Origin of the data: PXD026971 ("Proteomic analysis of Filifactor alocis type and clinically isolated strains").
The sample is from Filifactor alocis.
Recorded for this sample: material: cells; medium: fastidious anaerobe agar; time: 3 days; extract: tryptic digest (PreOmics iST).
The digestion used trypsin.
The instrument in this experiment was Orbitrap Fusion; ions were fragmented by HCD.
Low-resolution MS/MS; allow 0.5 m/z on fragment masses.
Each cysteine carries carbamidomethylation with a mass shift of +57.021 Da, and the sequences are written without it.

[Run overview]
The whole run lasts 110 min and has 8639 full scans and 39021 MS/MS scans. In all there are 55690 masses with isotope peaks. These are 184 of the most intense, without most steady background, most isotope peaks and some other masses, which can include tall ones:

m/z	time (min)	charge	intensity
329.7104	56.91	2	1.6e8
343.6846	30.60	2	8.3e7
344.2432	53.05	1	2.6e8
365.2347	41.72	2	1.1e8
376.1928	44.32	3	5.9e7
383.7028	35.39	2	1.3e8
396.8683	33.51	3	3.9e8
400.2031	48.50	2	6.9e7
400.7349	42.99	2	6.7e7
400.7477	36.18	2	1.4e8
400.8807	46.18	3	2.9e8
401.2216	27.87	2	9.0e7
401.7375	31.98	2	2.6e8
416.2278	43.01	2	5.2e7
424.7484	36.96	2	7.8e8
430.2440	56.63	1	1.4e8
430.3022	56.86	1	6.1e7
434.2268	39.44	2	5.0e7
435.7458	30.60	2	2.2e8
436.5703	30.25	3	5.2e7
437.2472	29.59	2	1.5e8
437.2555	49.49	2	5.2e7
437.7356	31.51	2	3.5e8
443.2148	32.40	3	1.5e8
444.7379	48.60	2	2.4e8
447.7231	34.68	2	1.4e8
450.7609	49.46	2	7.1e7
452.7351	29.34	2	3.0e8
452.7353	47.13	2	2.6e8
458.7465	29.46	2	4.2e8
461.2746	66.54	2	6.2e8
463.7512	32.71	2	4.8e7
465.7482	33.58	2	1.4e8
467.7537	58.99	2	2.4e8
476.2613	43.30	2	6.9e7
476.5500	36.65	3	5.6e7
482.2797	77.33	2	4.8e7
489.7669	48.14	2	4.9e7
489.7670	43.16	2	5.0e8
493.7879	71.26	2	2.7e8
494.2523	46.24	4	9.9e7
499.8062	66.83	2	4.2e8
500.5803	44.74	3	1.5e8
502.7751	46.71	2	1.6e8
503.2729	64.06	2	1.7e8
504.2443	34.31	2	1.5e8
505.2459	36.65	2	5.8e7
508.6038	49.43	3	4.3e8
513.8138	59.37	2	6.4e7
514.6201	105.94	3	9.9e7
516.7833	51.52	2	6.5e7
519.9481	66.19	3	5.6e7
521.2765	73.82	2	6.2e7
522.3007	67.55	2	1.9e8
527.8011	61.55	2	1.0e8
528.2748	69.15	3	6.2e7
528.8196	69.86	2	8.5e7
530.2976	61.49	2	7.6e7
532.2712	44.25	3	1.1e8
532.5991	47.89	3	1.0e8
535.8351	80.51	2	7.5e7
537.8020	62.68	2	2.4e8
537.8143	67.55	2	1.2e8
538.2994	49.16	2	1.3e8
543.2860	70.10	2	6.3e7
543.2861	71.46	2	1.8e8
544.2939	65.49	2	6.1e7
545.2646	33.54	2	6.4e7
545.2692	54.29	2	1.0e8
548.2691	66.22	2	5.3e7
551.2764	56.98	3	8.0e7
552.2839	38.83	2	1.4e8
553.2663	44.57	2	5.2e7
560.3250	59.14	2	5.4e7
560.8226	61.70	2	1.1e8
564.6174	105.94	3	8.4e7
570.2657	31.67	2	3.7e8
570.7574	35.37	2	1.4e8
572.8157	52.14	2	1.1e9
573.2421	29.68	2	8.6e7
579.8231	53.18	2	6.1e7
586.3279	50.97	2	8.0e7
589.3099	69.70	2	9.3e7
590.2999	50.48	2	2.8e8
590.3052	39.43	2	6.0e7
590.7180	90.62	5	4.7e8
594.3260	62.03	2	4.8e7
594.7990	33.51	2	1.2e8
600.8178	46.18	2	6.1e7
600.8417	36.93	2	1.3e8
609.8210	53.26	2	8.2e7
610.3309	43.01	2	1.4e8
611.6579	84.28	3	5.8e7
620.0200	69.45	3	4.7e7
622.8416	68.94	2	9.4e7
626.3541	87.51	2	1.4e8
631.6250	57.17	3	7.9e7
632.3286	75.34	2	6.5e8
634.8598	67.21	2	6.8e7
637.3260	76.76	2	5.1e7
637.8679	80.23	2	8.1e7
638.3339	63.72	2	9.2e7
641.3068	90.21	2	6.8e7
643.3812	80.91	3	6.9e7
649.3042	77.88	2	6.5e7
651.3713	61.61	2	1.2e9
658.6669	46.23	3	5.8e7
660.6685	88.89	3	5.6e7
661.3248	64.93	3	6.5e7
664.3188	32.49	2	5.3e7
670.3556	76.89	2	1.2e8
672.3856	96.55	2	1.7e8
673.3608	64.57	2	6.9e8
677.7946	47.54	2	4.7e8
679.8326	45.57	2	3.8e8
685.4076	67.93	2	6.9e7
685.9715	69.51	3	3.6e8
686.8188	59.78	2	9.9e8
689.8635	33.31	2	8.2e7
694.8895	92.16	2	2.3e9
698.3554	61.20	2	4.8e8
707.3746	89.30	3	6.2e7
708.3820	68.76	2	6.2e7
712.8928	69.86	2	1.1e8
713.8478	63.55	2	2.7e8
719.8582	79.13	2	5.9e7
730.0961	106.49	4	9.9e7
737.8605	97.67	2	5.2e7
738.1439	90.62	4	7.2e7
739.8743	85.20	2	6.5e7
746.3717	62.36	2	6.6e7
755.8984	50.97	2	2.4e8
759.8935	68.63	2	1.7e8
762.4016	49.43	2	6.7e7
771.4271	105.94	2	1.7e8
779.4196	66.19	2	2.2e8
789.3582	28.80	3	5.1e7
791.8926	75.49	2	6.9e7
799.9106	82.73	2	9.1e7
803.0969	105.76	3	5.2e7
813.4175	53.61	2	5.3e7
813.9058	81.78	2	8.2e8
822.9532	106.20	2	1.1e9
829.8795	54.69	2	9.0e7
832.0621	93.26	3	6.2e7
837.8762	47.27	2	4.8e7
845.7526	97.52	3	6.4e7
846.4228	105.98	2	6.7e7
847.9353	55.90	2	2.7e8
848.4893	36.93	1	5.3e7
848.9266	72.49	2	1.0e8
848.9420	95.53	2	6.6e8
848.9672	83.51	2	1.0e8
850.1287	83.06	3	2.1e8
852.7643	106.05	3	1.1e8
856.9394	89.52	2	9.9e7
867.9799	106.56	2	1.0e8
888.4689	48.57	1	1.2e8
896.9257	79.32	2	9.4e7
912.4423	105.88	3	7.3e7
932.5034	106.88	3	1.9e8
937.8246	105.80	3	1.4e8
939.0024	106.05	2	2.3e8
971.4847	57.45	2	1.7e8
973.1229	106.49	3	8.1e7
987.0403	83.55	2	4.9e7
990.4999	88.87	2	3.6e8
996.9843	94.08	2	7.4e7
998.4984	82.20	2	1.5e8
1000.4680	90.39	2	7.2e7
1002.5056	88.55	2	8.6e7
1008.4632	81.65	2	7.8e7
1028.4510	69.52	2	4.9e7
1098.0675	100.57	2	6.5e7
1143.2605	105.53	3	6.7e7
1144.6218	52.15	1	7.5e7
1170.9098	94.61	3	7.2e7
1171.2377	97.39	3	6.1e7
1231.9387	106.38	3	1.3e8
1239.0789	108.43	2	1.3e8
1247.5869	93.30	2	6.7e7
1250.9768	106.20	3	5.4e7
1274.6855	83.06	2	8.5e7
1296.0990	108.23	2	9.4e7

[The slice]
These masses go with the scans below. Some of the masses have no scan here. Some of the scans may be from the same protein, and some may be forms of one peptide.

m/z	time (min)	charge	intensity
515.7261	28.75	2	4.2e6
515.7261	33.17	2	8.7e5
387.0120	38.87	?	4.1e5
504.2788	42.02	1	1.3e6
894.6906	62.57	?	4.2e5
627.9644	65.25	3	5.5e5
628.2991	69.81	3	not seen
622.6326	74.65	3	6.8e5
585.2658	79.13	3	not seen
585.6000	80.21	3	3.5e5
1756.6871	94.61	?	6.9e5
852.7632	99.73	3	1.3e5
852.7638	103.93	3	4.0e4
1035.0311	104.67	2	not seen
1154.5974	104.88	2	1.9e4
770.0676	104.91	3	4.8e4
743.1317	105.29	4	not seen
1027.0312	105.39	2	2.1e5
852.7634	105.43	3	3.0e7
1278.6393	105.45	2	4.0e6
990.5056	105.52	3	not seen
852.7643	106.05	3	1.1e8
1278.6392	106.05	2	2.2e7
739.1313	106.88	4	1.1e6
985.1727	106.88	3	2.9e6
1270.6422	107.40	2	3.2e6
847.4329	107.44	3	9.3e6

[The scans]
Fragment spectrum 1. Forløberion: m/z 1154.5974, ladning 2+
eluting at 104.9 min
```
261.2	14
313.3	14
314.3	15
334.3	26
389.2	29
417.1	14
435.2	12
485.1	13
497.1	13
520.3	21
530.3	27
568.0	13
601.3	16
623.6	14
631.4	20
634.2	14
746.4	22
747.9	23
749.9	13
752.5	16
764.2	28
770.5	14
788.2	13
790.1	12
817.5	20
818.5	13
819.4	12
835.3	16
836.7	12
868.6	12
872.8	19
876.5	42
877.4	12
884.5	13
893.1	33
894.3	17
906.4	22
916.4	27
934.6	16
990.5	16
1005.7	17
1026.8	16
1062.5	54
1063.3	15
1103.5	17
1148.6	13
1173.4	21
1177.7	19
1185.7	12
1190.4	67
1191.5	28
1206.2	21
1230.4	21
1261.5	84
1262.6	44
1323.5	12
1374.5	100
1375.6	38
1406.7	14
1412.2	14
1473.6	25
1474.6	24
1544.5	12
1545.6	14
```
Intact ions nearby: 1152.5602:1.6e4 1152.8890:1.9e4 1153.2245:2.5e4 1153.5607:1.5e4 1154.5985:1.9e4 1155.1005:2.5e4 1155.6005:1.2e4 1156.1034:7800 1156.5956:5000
Marked peaks:
| m/z | ion |
|---|---|
| 1374.5 | y12+ |
| 1261.5 | y11+ |
| 1190.4 | y10+ |
| 1062.5 | y9+ |
| 1262.6 | y11+ isotope |
| 876.5 | y7+ |
| 1375.6 | y12+ isotope |
| 389.2 | y3+ |
| 764.2 | b7+ |
| 1191.5 | y10+ isotope |
| 916.4 | b9-H2O+ |
| 530.3 | b5-H2O+ |
| 334.3 | b3+ |
| 1473.6 | y13+ |
| 1474.6 | y13+ isotope |
| 906.4 | a9+ |
| 1173.4 | y10-NH3+ |
| 520.3 | y4+ or a5+ |
| 817.5 | b8-H2O+ |
| 631.4 | b6-H2O+ or y11++ |
| 934.6 | b9+ |
| 835.3 | b8+ |
| 1545.6 | b15+ |
| 818.5 | b8-H2O+ isotope |
| 877.4 | y7+ isotope |
| 1544.5 | y14+ |
Call: LGYLTTDAVIAQADLQDMLTR, very strong
Source protein: Arginine biosynthesis bifunctional protein ArgJ (argJ, D6GTX8)

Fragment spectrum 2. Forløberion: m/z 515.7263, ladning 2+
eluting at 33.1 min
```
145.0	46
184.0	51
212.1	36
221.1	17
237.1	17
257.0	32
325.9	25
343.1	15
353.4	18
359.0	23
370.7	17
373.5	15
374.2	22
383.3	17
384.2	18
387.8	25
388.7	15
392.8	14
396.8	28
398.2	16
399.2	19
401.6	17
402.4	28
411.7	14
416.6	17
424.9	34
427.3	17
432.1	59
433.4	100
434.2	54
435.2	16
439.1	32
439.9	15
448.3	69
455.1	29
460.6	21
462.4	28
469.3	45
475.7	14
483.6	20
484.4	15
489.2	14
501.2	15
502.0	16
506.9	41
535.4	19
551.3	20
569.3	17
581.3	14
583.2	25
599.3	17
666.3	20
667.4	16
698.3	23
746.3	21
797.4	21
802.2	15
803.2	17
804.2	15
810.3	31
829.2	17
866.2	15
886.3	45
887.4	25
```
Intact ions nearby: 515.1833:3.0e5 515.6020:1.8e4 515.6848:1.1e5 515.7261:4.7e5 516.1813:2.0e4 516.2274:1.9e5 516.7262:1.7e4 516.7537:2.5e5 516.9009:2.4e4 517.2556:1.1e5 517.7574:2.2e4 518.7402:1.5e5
Marked peaks:
| m/z | ion |
|---|---|
| 432.1 | y4+ |
| 184.0 | b3-H2O+ |
| 145.0 | b2+ |
| 886.3 | y8+ |
| 506.9 | precursor-H2O++ |
| 810.3 | b8+ |
| 887.4 | y8+ isotope |
| 829.2 | y7+ |
| 599.3 | b6+ |
| 221.1 | y2+ |
| 581.3 | b6-H2O+ |
Call: GSGM[Oxidation]IHPNMA, strong / GSGMIHPNM[Oxidation]A, very weak
Source protein: Arginine biosynthesis bifunctional protein ArgJ (argJ, D6GTX8)

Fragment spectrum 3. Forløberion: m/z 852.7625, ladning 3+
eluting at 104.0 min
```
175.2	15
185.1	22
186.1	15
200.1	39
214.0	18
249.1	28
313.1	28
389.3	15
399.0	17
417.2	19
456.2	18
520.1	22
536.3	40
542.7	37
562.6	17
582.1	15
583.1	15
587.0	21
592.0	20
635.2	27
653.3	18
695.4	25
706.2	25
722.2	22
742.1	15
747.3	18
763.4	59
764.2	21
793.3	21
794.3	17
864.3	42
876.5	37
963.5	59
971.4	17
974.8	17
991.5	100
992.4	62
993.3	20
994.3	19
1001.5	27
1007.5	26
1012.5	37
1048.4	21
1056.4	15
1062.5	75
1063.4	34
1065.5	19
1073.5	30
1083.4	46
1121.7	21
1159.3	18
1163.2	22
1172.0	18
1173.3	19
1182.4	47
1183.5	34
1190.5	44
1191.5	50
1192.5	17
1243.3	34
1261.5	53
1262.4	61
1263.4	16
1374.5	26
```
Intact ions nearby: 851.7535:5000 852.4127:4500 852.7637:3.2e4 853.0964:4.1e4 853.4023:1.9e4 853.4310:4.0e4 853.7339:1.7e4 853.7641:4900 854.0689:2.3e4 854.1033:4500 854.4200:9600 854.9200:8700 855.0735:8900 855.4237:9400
Relative to scan 1, this peptide measures about 248.09 Da heavier. Recurring here: scan 1's y3+, y7+, y9+, y10+, y11+ and y12+. Shifted by that mass: scan 1's b3+ to 582.1 (b5+ here), b7+ to 1012.5 (b9+ here), b8+ to 1083.4 (b10+ here), b9+ to 1182.4 (b11+ here).
Marked peaks:
| m/z | ion |
|---|---|
| 991.5 | y8+ |
| 1062.5 | y9+ |
| 992.4 | y8+ isotope |
| 763.4 | y6+ |
| 1261.5 | y11+ |
| 1191.5 | b22++ |
| 1182.4 | b11+ |
| 1083.4 | b10+ |
| 1190.5 | y10+ |
| 1012.5 | b9+ |
| 876.5 | y7+ |
| 1183.5 | b11+ isotope |
| 1063.4 | y9+ isotope |
| 249.1 | b2+ |
| 635.2 | y5+ |
| 1374.5 | y12+ |
| 695.4 | b6+ |
| 520.1 | y4+ |
| 764.2 | y6+ isotope |
| 592.0 | b11++ |
| 1065.5 | b10-H2O+ |
| 175.2 | y1+ |
| 389.3 | y3+ |
| 582.1 | b5+ |
Call: TM[Oxidation]LGYLTTDAVIAQADLQDMLTR, very strong
Source protein: Arginine biosynthesis bifunctional protein ArgJ (argJ, D6GTX8)

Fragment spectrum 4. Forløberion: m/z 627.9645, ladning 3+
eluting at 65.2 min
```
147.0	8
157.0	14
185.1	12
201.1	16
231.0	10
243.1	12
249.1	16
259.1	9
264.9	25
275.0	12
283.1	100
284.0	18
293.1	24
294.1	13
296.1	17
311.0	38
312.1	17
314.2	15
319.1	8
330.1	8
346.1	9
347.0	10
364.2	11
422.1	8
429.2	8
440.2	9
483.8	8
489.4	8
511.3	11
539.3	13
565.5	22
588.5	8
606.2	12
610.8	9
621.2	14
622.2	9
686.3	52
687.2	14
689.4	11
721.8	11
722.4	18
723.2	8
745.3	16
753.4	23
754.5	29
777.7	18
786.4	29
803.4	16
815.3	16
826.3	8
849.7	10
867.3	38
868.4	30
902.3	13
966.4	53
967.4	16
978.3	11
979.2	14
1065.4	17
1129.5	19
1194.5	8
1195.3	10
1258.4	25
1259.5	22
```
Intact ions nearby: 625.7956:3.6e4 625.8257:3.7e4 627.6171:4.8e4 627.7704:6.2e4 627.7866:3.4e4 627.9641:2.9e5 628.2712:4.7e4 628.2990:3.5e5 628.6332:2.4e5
Marked peaks:
| m/z | ion |
|---|---|
| 283.1 | a2+ |
| 966.4 | y8+ |
| 686.3 | y11++ |
| 867.3 | y7+ |
| 311.0 | b2+ |
| 786.4 | y13++ |
| 1258.4 | y10+ |
| 293.1 | b2-H2O+ |
| 753.4 | y6+ or b6+ |
| 1259.5 | y10+ isotope |
| 565.5 | y9++ or b9++ |
| 1129.5 | y9+ or b9+ |
| 967.4 | y8+ isotope |
| 606.2 | b5-H2O+ |
| 511.3 | b4+ |
| 721.8 | y12++ |
| 440.2 | b3+ |
| 346.1 | y3+ |
| 483.8 | y8++ |
| 422.1 | b3-H2O+ |
| 147.0 | y1+ |
Call: FYEAIEYVNMEM[Oxidation]AKK, moderate / FYEAIEYVNM[Oxidation]EMAKK, very weak
Source protein: Arginine biosynthesis bifunctional protein ArgJ (argJ, D6GTX8)

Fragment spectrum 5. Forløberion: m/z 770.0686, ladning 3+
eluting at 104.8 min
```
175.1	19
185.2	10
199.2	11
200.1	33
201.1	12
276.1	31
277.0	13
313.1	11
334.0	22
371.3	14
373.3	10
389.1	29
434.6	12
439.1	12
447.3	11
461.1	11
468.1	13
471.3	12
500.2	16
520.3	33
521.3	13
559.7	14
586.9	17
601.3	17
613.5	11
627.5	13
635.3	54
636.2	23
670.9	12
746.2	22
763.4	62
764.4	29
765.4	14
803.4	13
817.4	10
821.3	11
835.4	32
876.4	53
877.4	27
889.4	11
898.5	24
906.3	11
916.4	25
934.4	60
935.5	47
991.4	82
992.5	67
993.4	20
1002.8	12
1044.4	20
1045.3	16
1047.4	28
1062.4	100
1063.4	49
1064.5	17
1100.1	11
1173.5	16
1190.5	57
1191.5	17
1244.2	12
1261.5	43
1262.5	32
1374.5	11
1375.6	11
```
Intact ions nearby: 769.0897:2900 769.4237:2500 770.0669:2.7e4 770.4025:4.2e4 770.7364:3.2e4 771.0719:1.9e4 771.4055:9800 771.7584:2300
The same neutral mass as scan 1, at another charge and at about the same time. Recurring here: scan 1's b3+, b8+, b9+, y3+, y7+, y9+, y10+ and y11+.
Marked peaks:
| m/z | ion |
|---|---|
| 1062.4 | y9+ |
| 991.4 | y8+ |
| 763.4 | y6+ |
| 934.4 | b9+ |
| 1190.5 | y10+ |
| 635.3 | y5+ |
| 876.4 | y7+ |
| 1063.4 | y9+ isotope |
| 1261.5 | y11+ |
| 520.3 | y4+ |
| 835.4 | b8+ |
| 1262.5 | y11+ isotope |
| 276.1 | y2+ |
| 389.1 | y3+ |
| 1047.4 | b10+ |
| 877.4 | y7+ isotope |
| 916.4 | b9-H2O+ |
| 636.2 | y5+ isotope |
| 746.2 | b7-H2O+ or y6-NH3+ |
| 334.0 | b3+ |
| 175.1 | y1+ |
| 1191.5 | y10+ isotope |
| 1173.5 | y10-NH3+ |
| 559.7 | b11++ |
| 521.3 | y4+ isotope |
| 821.3 | y15-H2O++ |
| 447.3 | b4+ |
| 817.4 | b8-H2O+ |
Call: LGYLTTDAVIAQADLQDMLTR, very strong
Source protein: Arginine biosynthesis bifunctional protein ArgJ (argJ, D6GTX8)

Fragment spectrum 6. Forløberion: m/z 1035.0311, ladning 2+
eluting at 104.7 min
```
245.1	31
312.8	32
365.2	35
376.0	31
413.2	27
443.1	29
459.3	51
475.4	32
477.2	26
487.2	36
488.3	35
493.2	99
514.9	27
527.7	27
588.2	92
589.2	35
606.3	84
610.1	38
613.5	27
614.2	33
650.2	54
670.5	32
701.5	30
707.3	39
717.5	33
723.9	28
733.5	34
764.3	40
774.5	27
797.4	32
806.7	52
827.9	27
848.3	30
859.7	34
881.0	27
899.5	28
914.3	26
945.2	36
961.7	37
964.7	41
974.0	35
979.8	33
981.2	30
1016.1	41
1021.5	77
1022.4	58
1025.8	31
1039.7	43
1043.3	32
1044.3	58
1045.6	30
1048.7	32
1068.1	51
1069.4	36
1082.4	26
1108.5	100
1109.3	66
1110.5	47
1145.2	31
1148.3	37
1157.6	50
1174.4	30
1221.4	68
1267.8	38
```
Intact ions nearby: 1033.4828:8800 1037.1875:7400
Marked peaks:
| m/z | ion |
|---|---|
| 1108.5 | y12+ |
| 493.2 | y5+ |
| 588.2 | b5-H2O+ or y6-H2O+ |
| 606.3 | y6+ or b5+ |
| 1021.5 | y11+ |
| 1221.4 | y13+ |
| 1109.3 | y12+ isotope |
| 1022.4 | y11+ isotope |
| 459.3 | b4-H2O+ |
| 964.7 | y10+ |
| 707.3 | y7+ |
| 365.2 | y3+ |
| 1025.8 | precursor-H2O++ |
| 848.3 | b7+ |
| 701.5 | b6-H2O+ |
| 914.3 | y18++ |
| 477.2 | b4+ |
Call: EISFELELSGGTVTIGAM[Oxidation]AK, very strong
Source protein: Arginine biosynthesis bifunctional protein ArgJ (argJ, D6GTX8)

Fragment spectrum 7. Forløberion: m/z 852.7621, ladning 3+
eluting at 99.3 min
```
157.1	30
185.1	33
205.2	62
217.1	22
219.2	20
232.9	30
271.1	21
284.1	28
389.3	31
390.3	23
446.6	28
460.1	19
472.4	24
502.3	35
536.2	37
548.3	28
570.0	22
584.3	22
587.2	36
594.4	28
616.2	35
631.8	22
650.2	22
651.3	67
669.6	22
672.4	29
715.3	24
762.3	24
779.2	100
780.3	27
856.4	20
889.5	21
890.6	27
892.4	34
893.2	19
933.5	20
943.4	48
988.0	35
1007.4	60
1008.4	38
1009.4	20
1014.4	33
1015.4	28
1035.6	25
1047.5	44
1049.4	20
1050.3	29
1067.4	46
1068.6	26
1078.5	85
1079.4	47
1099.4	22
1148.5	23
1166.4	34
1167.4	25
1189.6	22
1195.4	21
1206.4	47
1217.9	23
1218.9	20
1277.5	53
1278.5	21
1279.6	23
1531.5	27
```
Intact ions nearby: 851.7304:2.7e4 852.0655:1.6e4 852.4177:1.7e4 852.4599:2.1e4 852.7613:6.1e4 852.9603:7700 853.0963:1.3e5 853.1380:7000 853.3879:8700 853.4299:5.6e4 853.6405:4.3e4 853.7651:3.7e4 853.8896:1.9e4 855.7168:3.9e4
Marked peaks:
| m/z | ion |
|---|---|
| 779.2 | y6+ |
| 1078.5 | y9+ |
| 651.3 | y5+ |
| 1007.4 | y8+ |
| 1277.5 | y11+ |
| 1079.4 | y9+ isotope |
| 1206.4 | y10+ |
| 1067.4 | b10+ |
| 1008.4 | y8+ isotope |
| 536.2 | y4+ |
| 1166.4 | b11+ |
| 892.4 | y7+ |
| 389.3 | y3+ |
| 157.1 | y1-H2O+ |
| 232.9 | b2+ |
| 446.6 | y7++ |
| 1068.6 | b10+ isotope |
| 1167.4 | b11+ isotope |
| 762.3 | b7-H2O+ |
| 1279.6 | b12+ |
| 1148.5 | b11-H2O+ |
| 1189.6 | y10-NH3+ |
| 1278.5 | y11+ isotope |
| 889.5 | b17++ |
| 1049.4 | b10-H2O+ |
| 893.2 | y7+ isotope |
Call: TMLGYLTTDAVIAQADLQDM[Oxidation]LTR, very strong
Source protein: Arginine biosynthesis bifunctional protein ArgJ (argJ, D6GTX8)

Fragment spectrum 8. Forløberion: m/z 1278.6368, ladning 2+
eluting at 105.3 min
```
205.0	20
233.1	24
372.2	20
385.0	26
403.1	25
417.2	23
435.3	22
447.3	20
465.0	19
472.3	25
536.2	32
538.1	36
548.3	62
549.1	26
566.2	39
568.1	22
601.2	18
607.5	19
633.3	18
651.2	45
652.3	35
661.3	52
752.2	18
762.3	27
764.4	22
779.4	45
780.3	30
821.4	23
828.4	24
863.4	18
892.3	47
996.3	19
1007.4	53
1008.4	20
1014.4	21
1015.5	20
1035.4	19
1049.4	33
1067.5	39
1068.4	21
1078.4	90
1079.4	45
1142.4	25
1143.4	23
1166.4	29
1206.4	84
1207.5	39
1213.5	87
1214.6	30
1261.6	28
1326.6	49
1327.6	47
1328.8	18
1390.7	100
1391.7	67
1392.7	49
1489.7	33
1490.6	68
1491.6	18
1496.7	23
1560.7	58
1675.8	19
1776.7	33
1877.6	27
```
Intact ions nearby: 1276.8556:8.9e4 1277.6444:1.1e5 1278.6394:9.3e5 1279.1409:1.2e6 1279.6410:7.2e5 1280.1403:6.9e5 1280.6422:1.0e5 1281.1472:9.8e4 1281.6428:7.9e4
Same neutral mass as scan 7, at another charge, but 6 min later. Recurring here: that scan's b11+, y4+, y5+, y6+, y7+, y8+, y9+ and y10+.
Marked peaks:
| m/z | ion |
|---|---|
| 1390.7 | y12+ |
| 1078.4 | y9+ |
| 1206.4 | y10+ |
| 1391.7 | y12+ isotope |
| 548.3 | b5-H2O+ |
| 1560.7 | y14+ |
| 1007.4 | y8+ |
| 661.3 | b6-H2O+ |
| 892.3 | y7+ |
| 779.4 | y6+ |
| 1079.4 | y9+ isotope |
| 651.2 | y5+ |
| 1067.5 | b10+ |
| 566.2 | b5+ |
| 1207.5 | y10+ isotope |
| 1049.4 | b10-H2O+ |
| 1489.7 | y13+ |
| 1776.7 | y16+ |
| 536.2 | y4+ |
| 1166.4 | b11+ |
| 1261.6 | b12-H2O+ |
| 762.3 | b7-H2O+ |
| 385.0 | b4-H2O+ |
| 549.1 | b5-H2O+ isotope |
| 403.1 | b4+ |
| 233.1 | b2+ |
| 1068.4 | b10+ isotope |
| 372.2 | y3-NH3+ |
| 205.0 | a2+ |
| 1008.4 | y8+ isotope |
| 996.3 | b9+ |
| 1675.8 | y15+ |
| 863.4 | b8-H2O+ |
| 633.3 | y5-H2O+ |
| 752.2 | a7+ |
Call: TMLGYLTTDAVIAQADLQDM[Oxidation]LTR, very strong
Source protein: Arginine biosynthesis bifunctional protein ArgJ (argJ, D6GTX8)

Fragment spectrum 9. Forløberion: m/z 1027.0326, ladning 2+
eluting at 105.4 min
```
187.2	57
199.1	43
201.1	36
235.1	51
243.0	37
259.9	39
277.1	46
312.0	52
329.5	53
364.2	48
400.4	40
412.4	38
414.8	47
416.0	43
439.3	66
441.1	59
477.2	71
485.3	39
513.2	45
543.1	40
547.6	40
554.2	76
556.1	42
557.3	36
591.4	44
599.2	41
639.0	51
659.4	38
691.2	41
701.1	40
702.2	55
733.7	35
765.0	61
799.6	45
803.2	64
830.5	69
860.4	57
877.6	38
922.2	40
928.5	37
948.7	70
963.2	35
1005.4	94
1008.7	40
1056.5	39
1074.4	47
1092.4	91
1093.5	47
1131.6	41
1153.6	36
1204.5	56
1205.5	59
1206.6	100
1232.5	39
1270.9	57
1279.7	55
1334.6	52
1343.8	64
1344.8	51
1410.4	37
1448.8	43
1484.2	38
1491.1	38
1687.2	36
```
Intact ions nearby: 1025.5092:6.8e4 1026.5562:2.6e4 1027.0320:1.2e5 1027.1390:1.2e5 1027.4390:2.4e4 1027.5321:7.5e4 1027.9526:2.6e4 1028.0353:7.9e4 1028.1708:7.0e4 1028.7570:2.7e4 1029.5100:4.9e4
Relative to scan 6, this peptide measures about 16.00 Da lighter. Moved by the same mass: that scan's y7+ to 691.2, y10+ to 948.7, y11+ to 1005.4, y12+ to 1092.4, y13+ to 1205.5.
Marked peaks:
| m/z | ion |
|---|---|
| 1005.4 | y11+ |
| 1092.4 | y12+ |
| 477.2 | y5+ or b4+ |
| 948.7 | y10+ |
| 1205.5 | y13+ |
| 312.0 | b3-H2O+ |
| 1334.6 | y14+ |
| 1093.5 | y12+ isotope |
| 691.2 | y7+ |
| 243.0 | b2+ |
Call: EISFELELSGGTVTIGAMAK, strong
Source protein: Arginine biosynthesis bifunctional protein ArgJ (argJ, D6GTX8)

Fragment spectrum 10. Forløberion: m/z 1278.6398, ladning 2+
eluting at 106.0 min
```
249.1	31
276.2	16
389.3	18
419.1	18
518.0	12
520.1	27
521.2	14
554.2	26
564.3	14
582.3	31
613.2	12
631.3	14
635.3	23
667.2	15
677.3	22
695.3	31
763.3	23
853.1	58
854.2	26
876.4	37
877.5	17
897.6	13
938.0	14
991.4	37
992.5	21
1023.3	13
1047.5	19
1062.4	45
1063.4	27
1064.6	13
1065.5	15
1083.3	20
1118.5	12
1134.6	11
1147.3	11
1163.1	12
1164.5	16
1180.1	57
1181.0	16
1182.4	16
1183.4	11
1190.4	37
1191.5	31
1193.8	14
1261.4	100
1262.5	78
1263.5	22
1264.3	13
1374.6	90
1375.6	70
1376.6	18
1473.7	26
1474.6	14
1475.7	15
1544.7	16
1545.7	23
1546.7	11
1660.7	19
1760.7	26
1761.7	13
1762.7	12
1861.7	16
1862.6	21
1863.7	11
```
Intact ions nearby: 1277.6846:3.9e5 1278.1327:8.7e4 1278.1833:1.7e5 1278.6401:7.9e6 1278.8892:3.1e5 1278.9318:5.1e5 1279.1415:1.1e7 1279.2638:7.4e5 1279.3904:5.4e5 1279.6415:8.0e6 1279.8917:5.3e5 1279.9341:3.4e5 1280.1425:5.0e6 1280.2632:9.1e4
The same neutral mass as scan 3, in a different charge state, but 2 min later. Recurring here: that scan's y5+, y6+, y7+, y8+, y9+, y10+, y11+ and y12+.
Marked peaks:
| m/z | ion |
|---|---|
| 1261.4 | y11+ |
| 1374.6 | y12+ |
| 1262.5 | y11+ isotope |
| 1375.6 | y12+ isotope |
| 1062.4 | y9+ |
| 991.4 | y8+ |
| 876.4 | y7+ |
| 1190.4 | y10+ |
| 695.3 | b6+ |
| 1191.5 | y10+ isotope |
| 249.1 | b2+ |
| 582.3 | b5+ |
| 520.1 | y4+ |
| 1063.4 | y9+ isotope |
| 1473.7 | y13+ |
| 554.2 | a5+ |
| 1760.7 | y16+ |
| 635.3 | y5+ |
| 763.3 | y6+ |
| 677.3 | b6-H2O+ |
| 1862.6 | y17+ isotope |
| 992.5 | y8+ isotope |
| 1083.3 | b10+ |
| 389.3 | y3+ |
| 419.1 | b4+ |
| 877.5 | y7+ isotope |
| 1544.7 | y14+ |
| 276.2 | y2+ |
| 1164.5 | b11-H2O+ |
| 1861.7 | y17+ |
| 1182.4 | b11+ |
| 667.2 | a6+ |
| 1065.5 | b10-H2O+ |
| 564.3 | b5-H2O+ |
| 1474.6 | y13+ isotope |
| 631.3 | y11++ |
| 1761.7 | y16+ isotope |
| 897.6 | b8+ |
| 1183.4 | b11+ isotope |
Call: TM[Oxidation]LGYLTTDAVIAQADLQDMLTR, very strong
Source protein: Arginine biosynthesis bifunctional protein ArgJ (argJ, D6GTX8)

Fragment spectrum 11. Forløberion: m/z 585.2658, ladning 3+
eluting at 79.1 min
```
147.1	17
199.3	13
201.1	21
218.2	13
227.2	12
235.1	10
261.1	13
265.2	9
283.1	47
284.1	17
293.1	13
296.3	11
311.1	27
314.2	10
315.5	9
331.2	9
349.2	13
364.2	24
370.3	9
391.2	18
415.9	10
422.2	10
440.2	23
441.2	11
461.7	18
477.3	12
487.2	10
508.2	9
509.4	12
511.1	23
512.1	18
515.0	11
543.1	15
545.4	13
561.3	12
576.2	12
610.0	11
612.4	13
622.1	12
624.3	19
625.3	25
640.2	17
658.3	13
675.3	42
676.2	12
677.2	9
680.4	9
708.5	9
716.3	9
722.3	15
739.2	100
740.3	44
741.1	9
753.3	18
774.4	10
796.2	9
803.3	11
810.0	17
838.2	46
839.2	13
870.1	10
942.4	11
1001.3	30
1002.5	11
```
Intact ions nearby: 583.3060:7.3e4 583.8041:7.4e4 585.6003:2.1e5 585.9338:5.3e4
Marked peaks:
| m/z | ion |
|---|---|
| 739.2 | y6+ |
| 283.1 | a2+ |
| 838.2 | y7+ |
| 740.3 | y6+ isotope |
| 311.1 | b2+ |
| 625.3 | y5+ |
| 440.2 | b3+ |
| 511.1 | b4+ |
| 201.1 | y2-NH3+ |
| 624.3 | b5+ |
| 753.3 | b6+ |
| 147.1 | y1+ |
| 722.3 | y12++ or y6-NH3+ |
| 218.2 | y2+ |
| 293.1 | b2-H2O+ |
| 349.2 | y3+ |
| 839.2 | y7+ isotope |
| 422.2 | b3-H2O+ |
| 370.3 | y6++ |
| 508.2 | b8++ |
Call: FYEAIEYVNM[Oxidation]EMAK, strong
Source protein: Arginine biosynthesis bifunctional protein ArgJ (argJ, D6GTX8)

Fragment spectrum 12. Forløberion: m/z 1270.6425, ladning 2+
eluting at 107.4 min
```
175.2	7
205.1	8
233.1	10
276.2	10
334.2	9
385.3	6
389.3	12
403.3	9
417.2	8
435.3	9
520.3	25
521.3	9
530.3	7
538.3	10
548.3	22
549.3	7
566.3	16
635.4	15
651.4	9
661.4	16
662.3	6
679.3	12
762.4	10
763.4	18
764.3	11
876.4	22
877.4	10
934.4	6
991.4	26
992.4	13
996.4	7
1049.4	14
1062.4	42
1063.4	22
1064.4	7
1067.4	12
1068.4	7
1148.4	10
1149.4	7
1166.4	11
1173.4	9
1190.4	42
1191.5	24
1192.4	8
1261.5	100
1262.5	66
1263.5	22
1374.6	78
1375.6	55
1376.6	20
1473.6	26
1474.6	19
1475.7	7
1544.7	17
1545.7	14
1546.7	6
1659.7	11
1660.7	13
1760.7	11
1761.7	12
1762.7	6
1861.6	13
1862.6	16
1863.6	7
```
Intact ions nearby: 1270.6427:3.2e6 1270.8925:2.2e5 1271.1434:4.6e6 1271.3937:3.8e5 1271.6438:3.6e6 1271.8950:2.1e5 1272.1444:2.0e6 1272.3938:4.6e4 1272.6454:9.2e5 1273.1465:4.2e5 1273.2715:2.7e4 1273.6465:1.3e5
Against scan 8, the neutral mass is about 15.99 Da lighter. Shared peaks include that scan's b2+, b4+, b5+, b9+, b10+ and b11+. Shifted by that mass: that scan's y4+ to 520.3, y5+ to 635.4, y6+ to 763.4, y7+ to 876.4, y8+ to 991.4.
Marked peaks:
| m/z | ion |
|---|---|
| 1261.5 | y11+ |
| 1374.6 | y12+ |
| 1262.5 | y11+ isotope |
| 1375.6 | y12+ isotope |
| 1190.4 | y10+ |
| 1062.4 | y9+ |
| 991.4 | y8+ |
| 1473.6 | y13+ |
| 520.3 | y4+ |
| 1191.5 | y10+ isotope |
| 876.4 | y7+ |
| 1063.4 | y9+ isotope |
| 548.3 | b5-H2O+ |
| 1474.6 | y13+ isotope |
| 763.4 | y6+ |
| 1544.7 | y14+ |
| 566.3 | b5+ |
| 661.4 | b6-H2O+ |
| 635.4 | y5+ |
| 1049.4 | b10-H2O+ |
| 1545.7 | y14+ isotope |
| 992.4 | y8+ isotope |
| 1660.7 | y15+ isotope |
| 389.3 | y3+ |
| 1761.7 | y16+ isotope |
| 1067.4 | b10+ |
| 679.3 | b6+ |
| 1166.4 | b11+ |
| 764.3 | y6+ isotope |
| 1659.7 | y15+ |
| 1760.7 | y16+ |
| 233.1 | b2+ |
| 538.3 | a5+ |
| 762.4 | b7-H2O+ |
| 877.4 | y7+ isotope |
| 1148.4 | b11-H2O+ |
| 276.2 | y2+ |
| 403.3 | b4+ |
| 651.4 | a6+ |
| 1173.4 | y10-NH3+ |
| 521.3 | y4+ isotope |
| 205.1 | a2+ |
| 1149.4 | b11-H2O+ isotope |
| 996.4 | b9+ |
| 1068.4 | b10+ isotope |
| 175.2 | y1+ |
| 549.3 | b5-H2O+ isotope |
| 385.3 | b4-H2O+ |
Call: TMLGYLTTDAVIAQADLQDMLTR, very strong
Source protein: Arginine biosynthesis bifunctional protein ArgJ (argJ, D6GTX8)

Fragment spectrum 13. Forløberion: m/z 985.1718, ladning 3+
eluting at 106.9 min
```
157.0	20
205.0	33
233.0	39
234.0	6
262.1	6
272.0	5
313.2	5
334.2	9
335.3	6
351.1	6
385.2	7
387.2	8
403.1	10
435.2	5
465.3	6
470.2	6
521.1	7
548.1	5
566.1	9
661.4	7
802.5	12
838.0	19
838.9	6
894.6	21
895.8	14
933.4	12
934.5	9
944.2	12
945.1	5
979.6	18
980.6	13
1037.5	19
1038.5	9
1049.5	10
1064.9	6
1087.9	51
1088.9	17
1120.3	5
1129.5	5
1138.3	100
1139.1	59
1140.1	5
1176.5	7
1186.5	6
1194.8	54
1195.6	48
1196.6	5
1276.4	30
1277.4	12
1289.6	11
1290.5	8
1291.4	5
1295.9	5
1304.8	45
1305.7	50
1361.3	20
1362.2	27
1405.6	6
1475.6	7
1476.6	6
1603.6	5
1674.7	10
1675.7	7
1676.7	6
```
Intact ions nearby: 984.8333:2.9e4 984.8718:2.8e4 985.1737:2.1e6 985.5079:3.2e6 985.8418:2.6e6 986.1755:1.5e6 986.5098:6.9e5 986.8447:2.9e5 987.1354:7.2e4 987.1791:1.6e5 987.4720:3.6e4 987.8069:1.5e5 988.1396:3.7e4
Compared with scan 12, the neutral mass is about 413.22 Da heavier. Shared peaks include that scan's b2+, b4+ and b5+. Shifted by that mass: that scan's y4+ to 933.4 (y8+ here), y6+ to 1176.5 (y10+ here), y7+ to 1289.6 (y11+ here), y9+ to 1475.6 (y13+ here), y10+ to 1603.6 (y14+ here).
Marked peaks:
| m/z | ion |
|---|---|
| 1138.3 | y21++ |
| 1194.8 | y22++ |
| 1087.9 | y20++ |
| 1304.8 | y24++ |
| 233.0 | b2+ |
| 205.0 | a2+ |
| 1276.4 | y23++ |
| 894.6 | y16++ |
| 1361.3 | y25++ |
| 838.0 | y15++ |
| 1037.5 | y19++ |
| 979.6 | y18++ |
| 944.2 | y17++ |
| 933.4 | y8+ |
| 802.5 | y7+ or y14++ |
| 1289.6 | y11+ |
| 403.1 | b4+ |
| 1049.5 | b10-H2O+ |
| 1674.7 | y15+ |
| 566.1 | b5+ |
| 934.5 | y8+ isotope |
| 1290.5 | y11+ isotope |
| 1675.7 | y15+ isotope |
| 1176.5 | y10+ |
| 1475.6 | y13+ |
| 385.2 | b4-H2O+ |
| 1476.6 | y13+ isotope |
| 262.1 | y2+ |
| 548.1 | b5-H2O+ |
| 1603.6 | y14+ |
Call: TMLGYLTTDAVIAQADLQDMLTRAVDK, very strong
Source protein: Arginine biosynthesis bifunctional protein ArgJ (argJ, D6GTX8)

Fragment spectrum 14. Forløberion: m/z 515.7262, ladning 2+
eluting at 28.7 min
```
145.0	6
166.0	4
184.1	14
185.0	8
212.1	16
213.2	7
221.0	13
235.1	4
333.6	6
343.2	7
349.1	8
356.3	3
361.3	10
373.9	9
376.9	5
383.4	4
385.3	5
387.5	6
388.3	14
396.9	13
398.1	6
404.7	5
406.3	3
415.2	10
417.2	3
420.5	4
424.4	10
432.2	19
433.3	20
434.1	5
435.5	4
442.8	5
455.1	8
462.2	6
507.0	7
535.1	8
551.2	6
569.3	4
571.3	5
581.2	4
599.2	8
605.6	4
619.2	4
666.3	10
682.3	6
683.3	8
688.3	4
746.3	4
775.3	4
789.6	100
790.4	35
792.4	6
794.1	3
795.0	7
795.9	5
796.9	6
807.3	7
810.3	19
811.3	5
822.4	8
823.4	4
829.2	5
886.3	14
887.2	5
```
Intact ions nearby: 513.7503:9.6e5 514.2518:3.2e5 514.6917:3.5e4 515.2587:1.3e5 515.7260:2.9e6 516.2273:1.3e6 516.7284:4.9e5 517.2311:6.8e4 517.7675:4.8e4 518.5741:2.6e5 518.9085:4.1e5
Same precursor as scan 2, but 4 min earlier. Recurring here: scan 2's b2+, b6+, b8+, y2+, y4+ and y8+.
Marked peaks:
| m/z | ion |
|---|---|
| 432.2 | y4+ |
| 810.3 | b8+ |
| 886.3 | y8+ |
| 184.1 | b3-H2O+ |
| 221.0 | y2+ |
| 415.2 | y7++ or y4-NH3+ |
| 349.1 | b4+ |
| 599.2 | b6+ |
| 145.0 | b2+ |
| 551.2 | y5-H2O+ |
| 462.2 | b5+ |
| 792.4 | b8-H2O+ |
| 682.3 | y6+ |
| 887.2 | y8+ isotope |
| 581.2 | b6-H2O+ |
| 569.3 | y5+ |
Call: GSGM[Oxidation]IHPNMA, very strong
Source protein: Arginine biosynthesis bifunctional protein ArgJ (argJ, D6GTX8)

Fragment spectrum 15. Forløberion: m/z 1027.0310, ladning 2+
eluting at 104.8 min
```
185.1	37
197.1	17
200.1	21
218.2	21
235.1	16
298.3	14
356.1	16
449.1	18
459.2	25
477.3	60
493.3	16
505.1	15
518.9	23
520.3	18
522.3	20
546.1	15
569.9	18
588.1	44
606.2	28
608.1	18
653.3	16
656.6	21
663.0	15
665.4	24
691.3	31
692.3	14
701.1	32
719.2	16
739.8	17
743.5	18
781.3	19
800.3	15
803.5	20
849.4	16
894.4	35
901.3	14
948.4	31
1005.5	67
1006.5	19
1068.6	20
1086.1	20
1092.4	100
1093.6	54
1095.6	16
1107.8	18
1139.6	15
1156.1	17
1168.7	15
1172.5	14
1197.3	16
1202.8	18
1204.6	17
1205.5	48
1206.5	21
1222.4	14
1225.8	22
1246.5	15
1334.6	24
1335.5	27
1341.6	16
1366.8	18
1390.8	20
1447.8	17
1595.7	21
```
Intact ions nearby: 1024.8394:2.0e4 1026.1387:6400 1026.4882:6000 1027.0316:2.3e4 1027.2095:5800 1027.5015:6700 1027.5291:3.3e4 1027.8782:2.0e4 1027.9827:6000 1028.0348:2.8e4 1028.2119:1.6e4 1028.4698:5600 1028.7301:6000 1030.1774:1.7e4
The same precursor as scan 9. The peaks in common include scan 9's y7+, y10+, y11+, y12+, y13+ and y14+.
Marked peaks:
| m/z | ion |
|---|---|
| 1092.4 | y12+ |
| 1005.5 | y11+ |
| 477.3 | y5+ or b4+ |
| 1093.6 | y12+ isotope |
| 1205.5 | y13+ |
| 588.1 | b5-H2O+ |
| 701.1 | b6-H2O+ |
| 948.4 | y10+ |
| 691.3 | y7+ |
| 606.2 | b5+ |
| 459.2 | b4-H2O+ or y5-H2O+ |
| 1334.6 | y14+ |
| 1206.5 | y13+ isotope |
| 200.1 | y2-H2O+ |
| 218.2 | y2+ |
| 1006.5 | y11+ isotope |
| 449.1 | a4+ |
| 1447.8 | y15+ |
| 719.2 | b6+ |
| 692.3 | y7+ isotope |
Call: EISFELELSGGTVTIGAMAK, strong
Source protein: Arginine biosynthesis bifunctional protein ArgJ (argJ, D6GTX8)

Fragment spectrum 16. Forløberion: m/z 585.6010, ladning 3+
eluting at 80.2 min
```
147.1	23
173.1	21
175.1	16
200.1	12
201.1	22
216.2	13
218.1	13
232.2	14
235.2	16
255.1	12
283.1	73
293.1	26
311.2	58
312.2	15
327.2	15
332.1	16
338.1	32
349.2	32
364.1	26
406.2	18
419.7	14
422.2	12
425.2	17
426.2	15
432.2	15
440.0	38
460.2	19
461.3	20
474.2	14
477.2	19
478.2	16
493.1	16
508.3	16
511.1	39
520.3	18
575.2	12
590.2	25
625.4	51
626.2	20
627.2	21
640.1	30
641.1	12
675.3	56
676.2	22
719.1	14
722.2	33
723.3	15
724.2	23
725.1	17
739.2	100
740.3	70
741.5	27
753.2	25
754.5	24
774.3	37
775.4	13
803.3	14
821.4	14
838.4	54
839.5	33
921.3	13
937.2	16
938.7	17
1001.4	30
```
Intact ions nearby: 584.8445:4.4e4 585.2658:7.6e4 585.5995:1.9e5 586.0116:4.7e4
Marked peaks:
| m/z | ion |
|---|---|
| 739.2 | y6+ |
| 283.1 | a2+ |
| 311.2 | b2+ |
| 838.4 | y7+ |
| 625.4 | y5+ |
| 511.1 | b4+ |
| 440.0 | b3+ |
| 839.5 | y7+ isotope |
| 722.2 | y12++ |
| 349.2 | y3+ |
| 1001.4 | y8+ |
| 293.1 | b2-H2O+ |
| 753.2 | b6+ |
| 147.1 | y1+ |
| 201.1 | y2-NH3+ |
| 461.3 | y4-NH3+ |
| 460.2 | y4-H2O+ |
| 508.3 | b8++ |
| 175.1 | y3++ |
| 493.1 | b4-H2O+ |
| 332.1 | y3-NH3+ |
| 419.7 | y7++ |
| 218.1 | y2+ |
| 200.1 | y2-H2O+ |
| 422.2 | b3-H2O+ |
Call: FYEAIEYVNM[Oxidation]EMAK isolated at M+1, very strong
Source protein: Arginine biosynthesis bifunctional protein ArgJ (argJ, D6GTX8)

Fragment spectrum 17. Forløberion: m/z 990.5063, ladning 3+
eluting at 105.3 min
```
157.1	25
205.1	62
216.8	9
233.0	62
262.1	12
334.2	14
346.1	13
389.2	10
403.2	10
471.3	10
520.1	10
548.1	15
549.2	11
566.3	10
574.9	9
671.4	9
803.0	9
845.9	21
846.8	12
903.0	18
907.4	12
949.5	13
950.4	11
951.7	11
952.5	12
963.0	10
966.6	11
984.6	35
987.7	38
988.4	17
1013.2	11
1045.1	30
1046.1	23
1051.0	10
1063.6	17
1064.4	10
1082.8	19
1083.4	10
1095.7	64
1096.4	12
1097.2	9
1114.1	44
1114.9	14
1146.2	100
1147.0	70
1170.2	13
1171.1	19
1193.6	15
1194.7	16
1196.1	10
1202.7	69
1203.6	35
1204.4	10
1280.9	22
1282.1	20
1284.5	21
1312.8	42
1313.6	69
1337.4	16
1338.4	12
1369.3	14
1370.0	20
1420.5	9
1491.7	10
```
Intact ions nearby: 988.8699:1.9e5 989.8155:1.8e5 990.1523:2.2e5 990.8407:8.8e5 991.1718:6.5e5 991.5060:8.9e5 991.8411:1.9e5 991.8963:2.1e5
Relative to scan 13, the neutral mass is about 16.00 Da heavier. Shared peaks include that scan's b2+, b4+, b5+ and y2+. Moved by the same mass, divided by the ion's charge: scan 13's y8+ to 949.5, y13+ to 1491.7, y15++ to 845.9, y17++ to 952.5, y18++ to 987.7.
Marked peaks:
| m/z | ion |
|---|---|
| 1146.2 | y21++ |
| 1202.7 | y22++ |
| 1095.7 | y20++ |
| 233.0 | b2+ |
| 205.1 | a2+ |
| 1312.8 | y24++ |
| 987.7 | y18++ |
| 984.6 | precursor-H2O+++ |
| 1045.1 | y19++ |
| 845.9 | y15++ |
| 1284.5 | y23++ |
| 1369.3 | y25++ |
| 949.5 | y8+ |
| 346.1 | b3+ |
| 952.5 | y17++ |
| 262.1 | y2+ |
| 1491.7 | y13+ |
| 566.3 | b5+ |
| 403.2 | b4+ |
| 1420.5 | y12+ |
| 216.8 | y4++ |
| 671.4 | y6-H2O+ |
Call: TMLGYLTTDAVIAQADLQDM[Oxidation]LTRAVDK, very strong
Source protein: Arginine biosynthesis bifunctional protein ArgJ (argJ, D6GTX8)

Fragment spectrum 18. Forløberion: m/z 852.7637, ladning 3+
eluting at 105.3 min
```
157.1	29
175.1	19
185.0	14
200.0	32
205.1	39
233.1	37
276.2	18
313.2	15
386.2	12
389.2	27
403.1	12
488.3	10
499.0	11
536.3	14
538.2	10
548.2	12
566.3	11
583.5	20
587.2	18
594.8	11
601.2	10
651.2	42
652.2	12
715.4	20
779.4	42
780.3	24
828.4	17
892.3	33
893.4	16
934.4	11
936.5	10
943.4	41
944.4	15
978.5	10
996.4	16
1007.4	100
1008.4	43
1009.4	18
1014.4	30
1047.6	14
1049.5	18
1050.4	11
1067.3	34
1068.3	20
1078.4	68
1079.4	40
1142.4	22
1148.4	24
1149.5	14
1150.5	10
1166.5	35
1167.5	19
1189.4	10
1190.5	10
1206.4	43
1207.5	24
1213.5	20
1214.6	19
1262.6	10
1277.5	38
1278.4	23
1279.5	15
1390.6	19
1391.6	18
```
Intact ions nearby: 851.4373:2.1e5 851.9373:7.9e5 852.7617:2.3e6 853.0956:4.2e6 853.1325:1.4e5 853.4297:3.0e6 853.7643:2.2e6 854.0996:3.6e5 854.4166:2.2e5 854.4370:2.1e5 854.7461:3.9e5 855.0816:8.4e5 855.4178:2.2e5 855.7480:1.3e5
Same precursor as scan 7, but 6 min later. Shared peaks include scan 7's y4+, y5+, y6+, y7+, y8+, y9+, y10+ and y11+.
Marked peaks:
| m/z | ion |
|---|---|
| 1007.4 | y8+ |
| 1078.4 | y9+ |
| 1008.4 | y8+ isotope |
| 1206.4 | y10+ |
| 779.4 | y6+ |
| 651.2 | y5+ |
| 1079.4 | y9+ isotope |
| 205.1 | a2+ |
| 1277.5 | y11+ |
| 233.1 | b2+ |
| 1166.5 | b11+ |
| 1067.3 | b10+ |
| 892.3 | y7+ |
| 389.2 | y3+ |
| 1207.5 | y10+ isotope |
| 1278.4 | y11+ isotope |
| 1068.3 | b10+ isotope |
| 1167.5 | b11+ isotope |
| 1390.6 | y12+ |
| 175.1 | y1+ |
| 1049.5 | b10-H2O+ |
| 1391.6 | y12+ isotope |
| 276.2 | y2+ |
| 893.4 | y7+ isotope |
| 996.4 | b9+ |
| 536.3 | y4+ |
| 652.2 | y5+ isotope |
| 548.2 | b5-H2O+ |
| 403.1 | b4+ |
| 1050.4 | b10-H2O+ isotope |
| 538.2 | a5+ |
Call: TMLGYLTTDAVIAQADLQDM[Oxidation]LTR, very strong
Source protein: Arginine biosynthesis bifunctional protein ArgJ (argJ, D6GTX8)

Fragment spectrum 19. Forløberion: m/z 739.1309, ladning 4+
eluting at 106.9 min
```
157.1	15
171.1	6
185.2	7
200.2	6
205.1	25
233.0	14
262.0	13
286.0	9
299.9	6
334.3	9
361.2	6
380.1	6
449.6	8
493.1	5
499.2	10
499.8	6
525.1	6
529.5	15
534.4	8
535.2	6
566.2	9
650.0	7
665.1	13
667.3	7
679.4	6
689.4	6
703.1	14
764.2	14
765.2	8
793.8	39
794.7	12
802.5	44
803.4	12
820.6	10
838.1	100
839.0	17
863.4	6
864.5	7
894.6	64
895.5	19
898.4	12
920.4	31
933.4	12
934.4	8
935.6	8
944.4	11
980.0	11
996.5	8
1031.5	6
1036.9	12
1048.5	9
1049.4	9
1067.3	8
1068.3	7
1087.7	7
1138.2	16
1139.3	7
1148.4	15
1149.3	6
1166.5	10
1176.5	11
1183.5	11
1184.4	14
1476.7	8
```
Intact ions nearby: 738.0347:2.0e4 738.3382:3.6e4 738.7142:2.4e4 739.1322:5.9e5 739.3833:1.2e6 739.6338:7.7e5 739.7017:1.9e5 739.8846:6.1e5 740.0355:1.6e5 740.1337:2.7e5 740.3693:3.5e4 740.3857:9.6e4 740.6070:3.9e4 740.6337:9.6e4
Same neutral mass as scan 13, in a different charge state and at about the same time. Shared peaks include scan 13's y2+, y8+, y10+, y15++, y16++, y18++, y20++ and y21++.
Marked peaks:
| m/z | ion |
|---|---|
| 838.1 | y15++ |
| 894.6 | y16++ |
| 802.5 | y7+ or y14++ |
| 793.8 | y14-H2O++ or y14-NH3++ |
| 205.1 | a2+ |
| 1138.2 | y21++ |
| 1148.4 | b11-H2O+ |
| 233.0 | b2+ |
| 703.1 | y12++ |
| 262.0 | y2+ |
| 933.4 | y8+ |
| 1036.9 | y19++ |
| 980.0 | y18++ |
| 944.4 | y17++ or b18-H2O++ |
| 1183.5 | b22++ |
| 1176.5 | y10+ |
| 1166.5 | b11+ |
| 1048.5 | y9+ |
| 566.2 | b5+ |
| 934.4 | y8+ isotope |
| 996.5 | b9+ |
| 1087.7 | y20++ |
| 863.4 | b8-H2O+ |
| 679.4 | b6+ |
| 1031.5 | y9-NH3+ |
| 361.2 | y3+ |
| 1149.3 | b11-H2O+ isotope |
| 689.4 | y6+ |
Call: TMLGYLTTDAVIAQADLQDMLTRAVDK, very strong
Source protein: Arginine biosynthesis bifunctional protein ArgJ (argJ, D6GTX8)

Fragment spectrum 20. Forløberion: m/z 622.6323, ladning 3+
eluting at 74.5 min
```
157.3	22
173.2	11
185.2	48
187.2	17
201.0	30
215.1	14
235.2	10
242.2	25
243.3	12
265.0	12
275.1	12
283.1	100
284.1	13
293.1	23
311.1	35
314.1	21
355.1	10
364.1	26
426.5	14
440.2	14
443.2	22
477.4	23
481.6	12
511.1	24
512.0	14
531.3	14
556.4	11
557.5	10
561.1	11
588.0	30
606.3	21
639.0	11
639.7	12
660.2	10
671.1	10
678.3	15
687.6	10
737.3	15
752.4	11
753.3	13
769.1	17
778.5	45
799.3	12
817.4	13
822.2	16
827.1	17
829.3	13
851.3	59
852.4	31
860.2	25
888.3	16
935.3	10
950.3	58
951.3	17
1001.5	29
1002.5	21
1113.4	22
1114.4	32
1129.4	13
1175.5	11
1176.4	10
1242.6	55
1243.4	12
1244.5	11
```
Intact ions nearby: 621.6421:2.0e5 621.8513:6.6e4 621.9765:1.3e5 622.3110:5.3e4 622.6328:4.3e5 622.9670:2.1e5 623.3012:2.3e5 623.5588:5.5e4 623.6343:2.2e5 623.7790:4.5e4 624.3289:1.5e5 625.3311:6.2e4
Relative to scan 11, the neutral mass is about 112.10 Da heavier. The peaks in common include scan 11's b2+, b3+, b4+ and b6+. Shifted by that mass, divided by the ion's charge: scan 11's y5+ to 737.3 (y6+ here), y6+ to 851.3 (y7+ here), y6++ to 426.5 (y7++ here), y7+ to 950.3 (y8+ here).
Marked peaks:
| m/z | ion |
|---|---|
| 283.1 | a2+ |
| 851.3 | y7+ |
| 950.3 | y8+ |
| 1242.6 | y10+ |
| 778.5 | y13++ |
| 311.1 | b2+ |
| 852.4 | y7+ isotope |
| 860.2 | y14++ or b14++ |
| 511.1 | b4+ |
| 293.1 | b2-H2O+ |
| 477.4 | y4+ |
| 1113.4 | y9+ |
| 606.3 | y5+ |
| 951.3 | y8+ isotope |
| 737.3 | y6+ |
| 678.3 | y11++ |
| 426.5 | y7++ |
| 440.2 | b3+ |
| 753.3 | b6+ |
| 1129.4 | b9+ |
| 275.1 | y2+ |
| 1243.4 | y10+ isotope |
Call: FYEAIEYVNMEMAKK, very strong
Source protein: Arginine biosynthesis bifunctional protein ArgJ (argJ, D6GTX8)

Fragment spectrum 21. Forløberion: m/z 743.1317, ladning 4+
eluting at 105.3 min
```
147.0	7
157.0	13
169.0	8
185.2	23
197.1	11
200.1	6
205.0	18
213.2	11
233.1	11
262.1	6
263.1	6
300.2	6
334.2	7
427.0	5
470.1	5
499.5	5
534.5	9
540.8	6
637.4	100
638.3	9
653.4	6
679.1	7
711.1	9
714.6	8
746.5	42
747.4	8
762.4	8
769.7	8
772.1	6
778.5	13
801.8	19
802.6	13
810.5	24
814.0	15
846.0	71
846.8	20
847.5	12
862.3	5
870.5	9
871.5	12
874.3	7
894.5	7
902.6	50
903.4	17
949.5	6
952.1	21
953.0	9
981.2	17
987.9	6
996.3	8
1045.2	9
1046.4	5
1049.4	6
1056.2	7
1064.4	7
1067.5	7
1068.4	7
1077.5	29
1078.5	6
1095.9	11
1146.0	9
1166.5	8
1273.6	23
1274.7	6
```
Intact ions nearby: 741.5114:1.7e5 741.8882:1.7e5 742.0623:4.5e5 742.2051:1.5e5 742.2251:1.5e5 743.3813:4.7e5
The same neutral mass as scan 17, at another charge and at about the same time. Shared peaks include that scan's b2+, y2+, y8+, y15++, y17++, y19++, y20++ and y21++.
Marked peaks:
| m/z | ion |
|---|---|
| 846.0 | y15++ |
| 902.6 | y16++ |
| 746.5 | y13++ |
| 810.5 | y14++ |
| 952.1 | y17++ |
| 205.0 | a2+ |
| 1095.9 | y20++ |
| 233.1 | b2+ |
| 711.1 | y12++ |
| 1146.0 | y21++ |
| 1045.2 | y19++ |
| 1166.5 | b11+ |
| 762.4 | b7-H2O+ |
| 996.3 | b9+ |
| 1067.5 | b10+ |
| 1064.4 | y9+ |
| 147.0 | y1+ |
| 1049.4 | b10-H2O+ |
| 949.5 | y8+ |
| 262.1 | y2+ |
| 540.8 | y14+++ |
Call: TMLGYLTTDAVIAQADLQDM[Oxidation]LTRAVDK, very strong
Source protein: Arginine biosynthesis bifunctional protein ArgJ (argJ, D6GTX8)

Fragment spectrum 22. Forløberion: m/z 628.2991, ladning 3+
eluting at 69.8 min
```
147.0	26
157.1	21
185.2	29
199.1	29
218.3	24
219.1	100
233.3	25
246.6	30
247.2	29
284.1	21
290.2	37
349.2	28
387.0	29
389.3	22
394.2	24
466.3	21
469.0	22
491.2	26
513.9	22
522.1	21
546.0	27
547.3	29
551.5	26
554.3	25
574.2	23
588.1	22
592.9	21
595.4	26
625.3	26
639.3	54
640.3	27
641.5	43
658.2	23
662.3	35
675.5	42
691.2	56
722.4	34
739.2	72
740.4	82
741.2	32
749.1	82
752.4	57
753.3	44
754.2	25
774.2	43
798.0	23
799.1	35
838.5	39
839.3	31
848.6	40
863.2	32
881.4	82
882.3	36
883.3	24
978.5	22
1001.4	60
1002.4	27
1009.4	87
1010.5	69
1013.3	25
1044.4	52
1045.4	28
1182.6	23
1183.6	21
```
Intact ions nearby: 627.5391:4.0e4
Marked peaks:
| m/z | ion |
|---|---|
| 881.4 | b7+ |
| 739.2 | y6+ |
| 1001.4 | y8+ |
| 752.4 | b6+ |
| 639.3 | b5+ |
| 1044.4 | b8+ |
| 838.5 | y7+ |
| 882.3 | b7+ isotope |
| 722.4 | y12++ |
| 1045.4 | b8+ isotope |
| 349.2 | y3+ |
| 640.3 | b5+ isotope |
| 1002.4 | y8+ isotope |
| 147.0 | y1+ |
| 625.3 | y5+ |
| 658.2 | y11++ |
| 513.9 | b8-H2O++ |
Call: KFYEAIEYVNM[Oxidation]EMAK isolated at M+1, strong / KFYEAIEYVNMEM[Oxidation]AK isolated at M+1, very weak
Source protein: Arginine biosynthesis bifunctional protein ArgJ (argJ, D6GTX8)

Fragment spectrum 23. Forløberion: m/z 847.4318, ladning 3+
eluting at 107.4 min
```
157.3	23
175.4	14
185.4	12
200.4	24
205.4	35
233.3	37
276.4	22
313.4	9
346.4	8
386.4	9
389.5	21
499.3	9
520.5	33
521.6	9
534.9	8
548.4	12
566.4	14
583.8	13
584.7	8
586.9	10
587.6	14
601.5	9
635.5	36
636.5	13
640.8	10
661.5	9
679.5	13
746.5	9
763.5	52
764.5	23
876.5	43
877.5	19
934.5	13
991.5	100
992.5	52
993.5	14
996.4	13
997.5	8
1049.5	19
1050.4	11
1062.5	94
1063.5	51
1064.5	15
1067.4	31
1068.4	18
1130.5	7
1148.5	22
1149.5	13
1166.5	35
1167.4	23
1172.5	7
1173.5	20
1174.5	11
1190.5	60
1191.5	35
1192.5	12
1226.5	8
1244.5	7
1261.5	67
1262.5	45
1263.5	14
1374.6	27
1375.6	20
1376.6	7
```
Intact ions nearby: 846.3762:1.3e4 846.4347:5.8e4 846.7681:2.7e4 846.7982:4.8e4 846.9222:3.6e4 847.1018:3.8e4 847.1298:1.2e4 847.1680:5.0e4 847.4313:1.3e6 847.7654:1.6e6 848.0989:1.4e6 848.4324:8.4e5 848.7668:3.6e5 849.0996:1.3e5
Same neutral mass as scan 12, at another charge and at about the same time. The peaks in common include scan 12's y5+, y6+, y7+, y8+, y9+, y10+, y11+ and y12+.
Marked peaks:
| m/z | ion |
|---|---|
| 991.5 | y8+ |
| 1062.5 | y9+ |
| 1261.5 | y11+ |
| 1190.5 | y10+ |
| 992.5 | y8+ isotope |
| 763.5 | y6+ |
| 1063.5 | y9+ isotope |
| 1262.5 | y11+ isotope |
| 876.5 | y7+ |
| 233.3 | b2+ |
| 635.5 | y5+ |
| 1191.5 | y10+ isotope |
| 1166.5 | b11+ |
| 520.5 | y4+ |
| 1067.4 | b10+ |
| 1374.6 | y12+ |
| 1167.4 | b11+ isotope |
| 764.5 | y6+ isotope |
| 276.4 | y2+ |
| 389.5 | y3+ |
| 1375.6 | y12+ isotope |
| 877.5 | y7+ isotope |
| 1049.5 | b10-H2O+ |
| 1068.4 | b10+ isotope |
| 566.4 | b5+ |
| 996.4 | b9+ |
| 583.8 | b11++ |
| 679.5 | b6+ |
| 636.5 | y5+ isotope |
| 548.4 | b5-H2O+ |
| 1050.4 | b10-H2O+ isotope |
| 640.8 | b12++ |
| 521.6 | y4+ isotope |
| 746.5 | y6-NH3+ |
| 997.5 | b9+ isotope |
| 346.4 | b3+ |
| 1172.5 | y10-H2O+ |
Call: TMLGYLTTDAVIAQADLQDMLTR, very strong
Source protein: Arginine biosynthesis bifunctional protein ArgJ (argJ, D6GTX8)

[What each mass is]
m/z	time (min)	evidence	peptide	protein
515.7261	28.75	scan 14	GSGM[Oxidation]IHPNMA	argJ
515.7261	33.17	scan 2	GSGM[Oxidation]IHPNMA (site uncertain)	argJ
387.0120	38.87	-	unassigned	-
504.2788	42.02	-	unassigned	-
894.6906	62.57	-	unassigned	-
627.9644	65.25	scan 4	FYEAIEYVNMEM[Oxidation]AKK (site uncertain)	argJ
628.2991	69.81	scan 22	KFYEAIEYVNM[Oxidation]EMAK isolated at M+1 (site uncertain)	argJ
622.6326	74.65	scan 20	FYEAIEYVNMEMAKK	argJ
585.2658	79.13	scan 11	FYEAIEYVNM[Oxidation]EMAK	argJ
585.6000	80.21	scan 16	FYEAIEYVNM[Oxidation]EMAK isolated at M+1	argJ
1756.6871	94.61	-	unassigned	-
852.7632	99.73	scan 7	TMLGYLTTDAVIAQADLQDM[Oxidation]LTR	argJ
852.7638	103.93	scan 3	TM[Oxidation]LGYLTTDAVIAQADLQDMLTR	argJ
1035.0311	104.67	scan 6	EISFELELSGGTVTIGAM[Oxidation]AK	argJ
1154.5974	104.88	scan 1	LGYLTTDAVIAQADLQDMLTR	argJ
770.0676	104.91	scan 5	LGYLTTDAVIAQADLQDMLTR	argJ
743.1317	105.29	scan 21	TMLGYLTTDAVIAQADLQDM[Oxidation]LTRAVDK	argJ
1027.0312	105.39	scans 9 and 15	EISFELELSGGTVTIGAMAK	argJ
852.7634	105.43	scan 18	TMLGYLTTDAVIAQADLQDM[Oxidation]LTR	argJ
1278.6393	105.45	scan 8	TMLGYLTTDAVIAQADLQDM[Oxidation]LTR	argJ
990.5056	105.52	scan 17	TMLGYLTTDAVIAQADLQDM[Oxidation]LTRAVDK	argJ
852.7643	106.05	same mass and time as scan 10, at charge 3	TM[Oxidation]LGYLTTDAVIAQADLQDMLTR	argJ
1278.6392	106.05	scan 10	TM[Oxidation]LGYLTTDAVIAQADLQDMLTR	argJ
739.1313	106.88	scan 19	TMLGYLTTDAVIAQADLQDMLTRAVDK	argJ
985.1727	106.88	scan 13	TMLGYLTTDAVIAQADLQDMLTRAVDK	argJ
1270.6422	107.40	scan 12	TMLGYLTTDAVIAQADLQDMLTR	argJ
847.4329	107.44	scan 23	TMLGYLTTDAVIAQADLQDMLTR	argJ

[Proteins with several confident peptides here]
- Scans 1, 2, 3, 4, 5, 6, 7, 8, 9, 10, 11, 12, 13, 14, 15, 16, 17, 18, 19, 20, 21, 22 and 23: 8 peptides of Arginine biosynthesis bifunctional protein ArgJ (argJ, D6GTX8). These scans cover residues 163-219 and 256-271 of its 408 residues.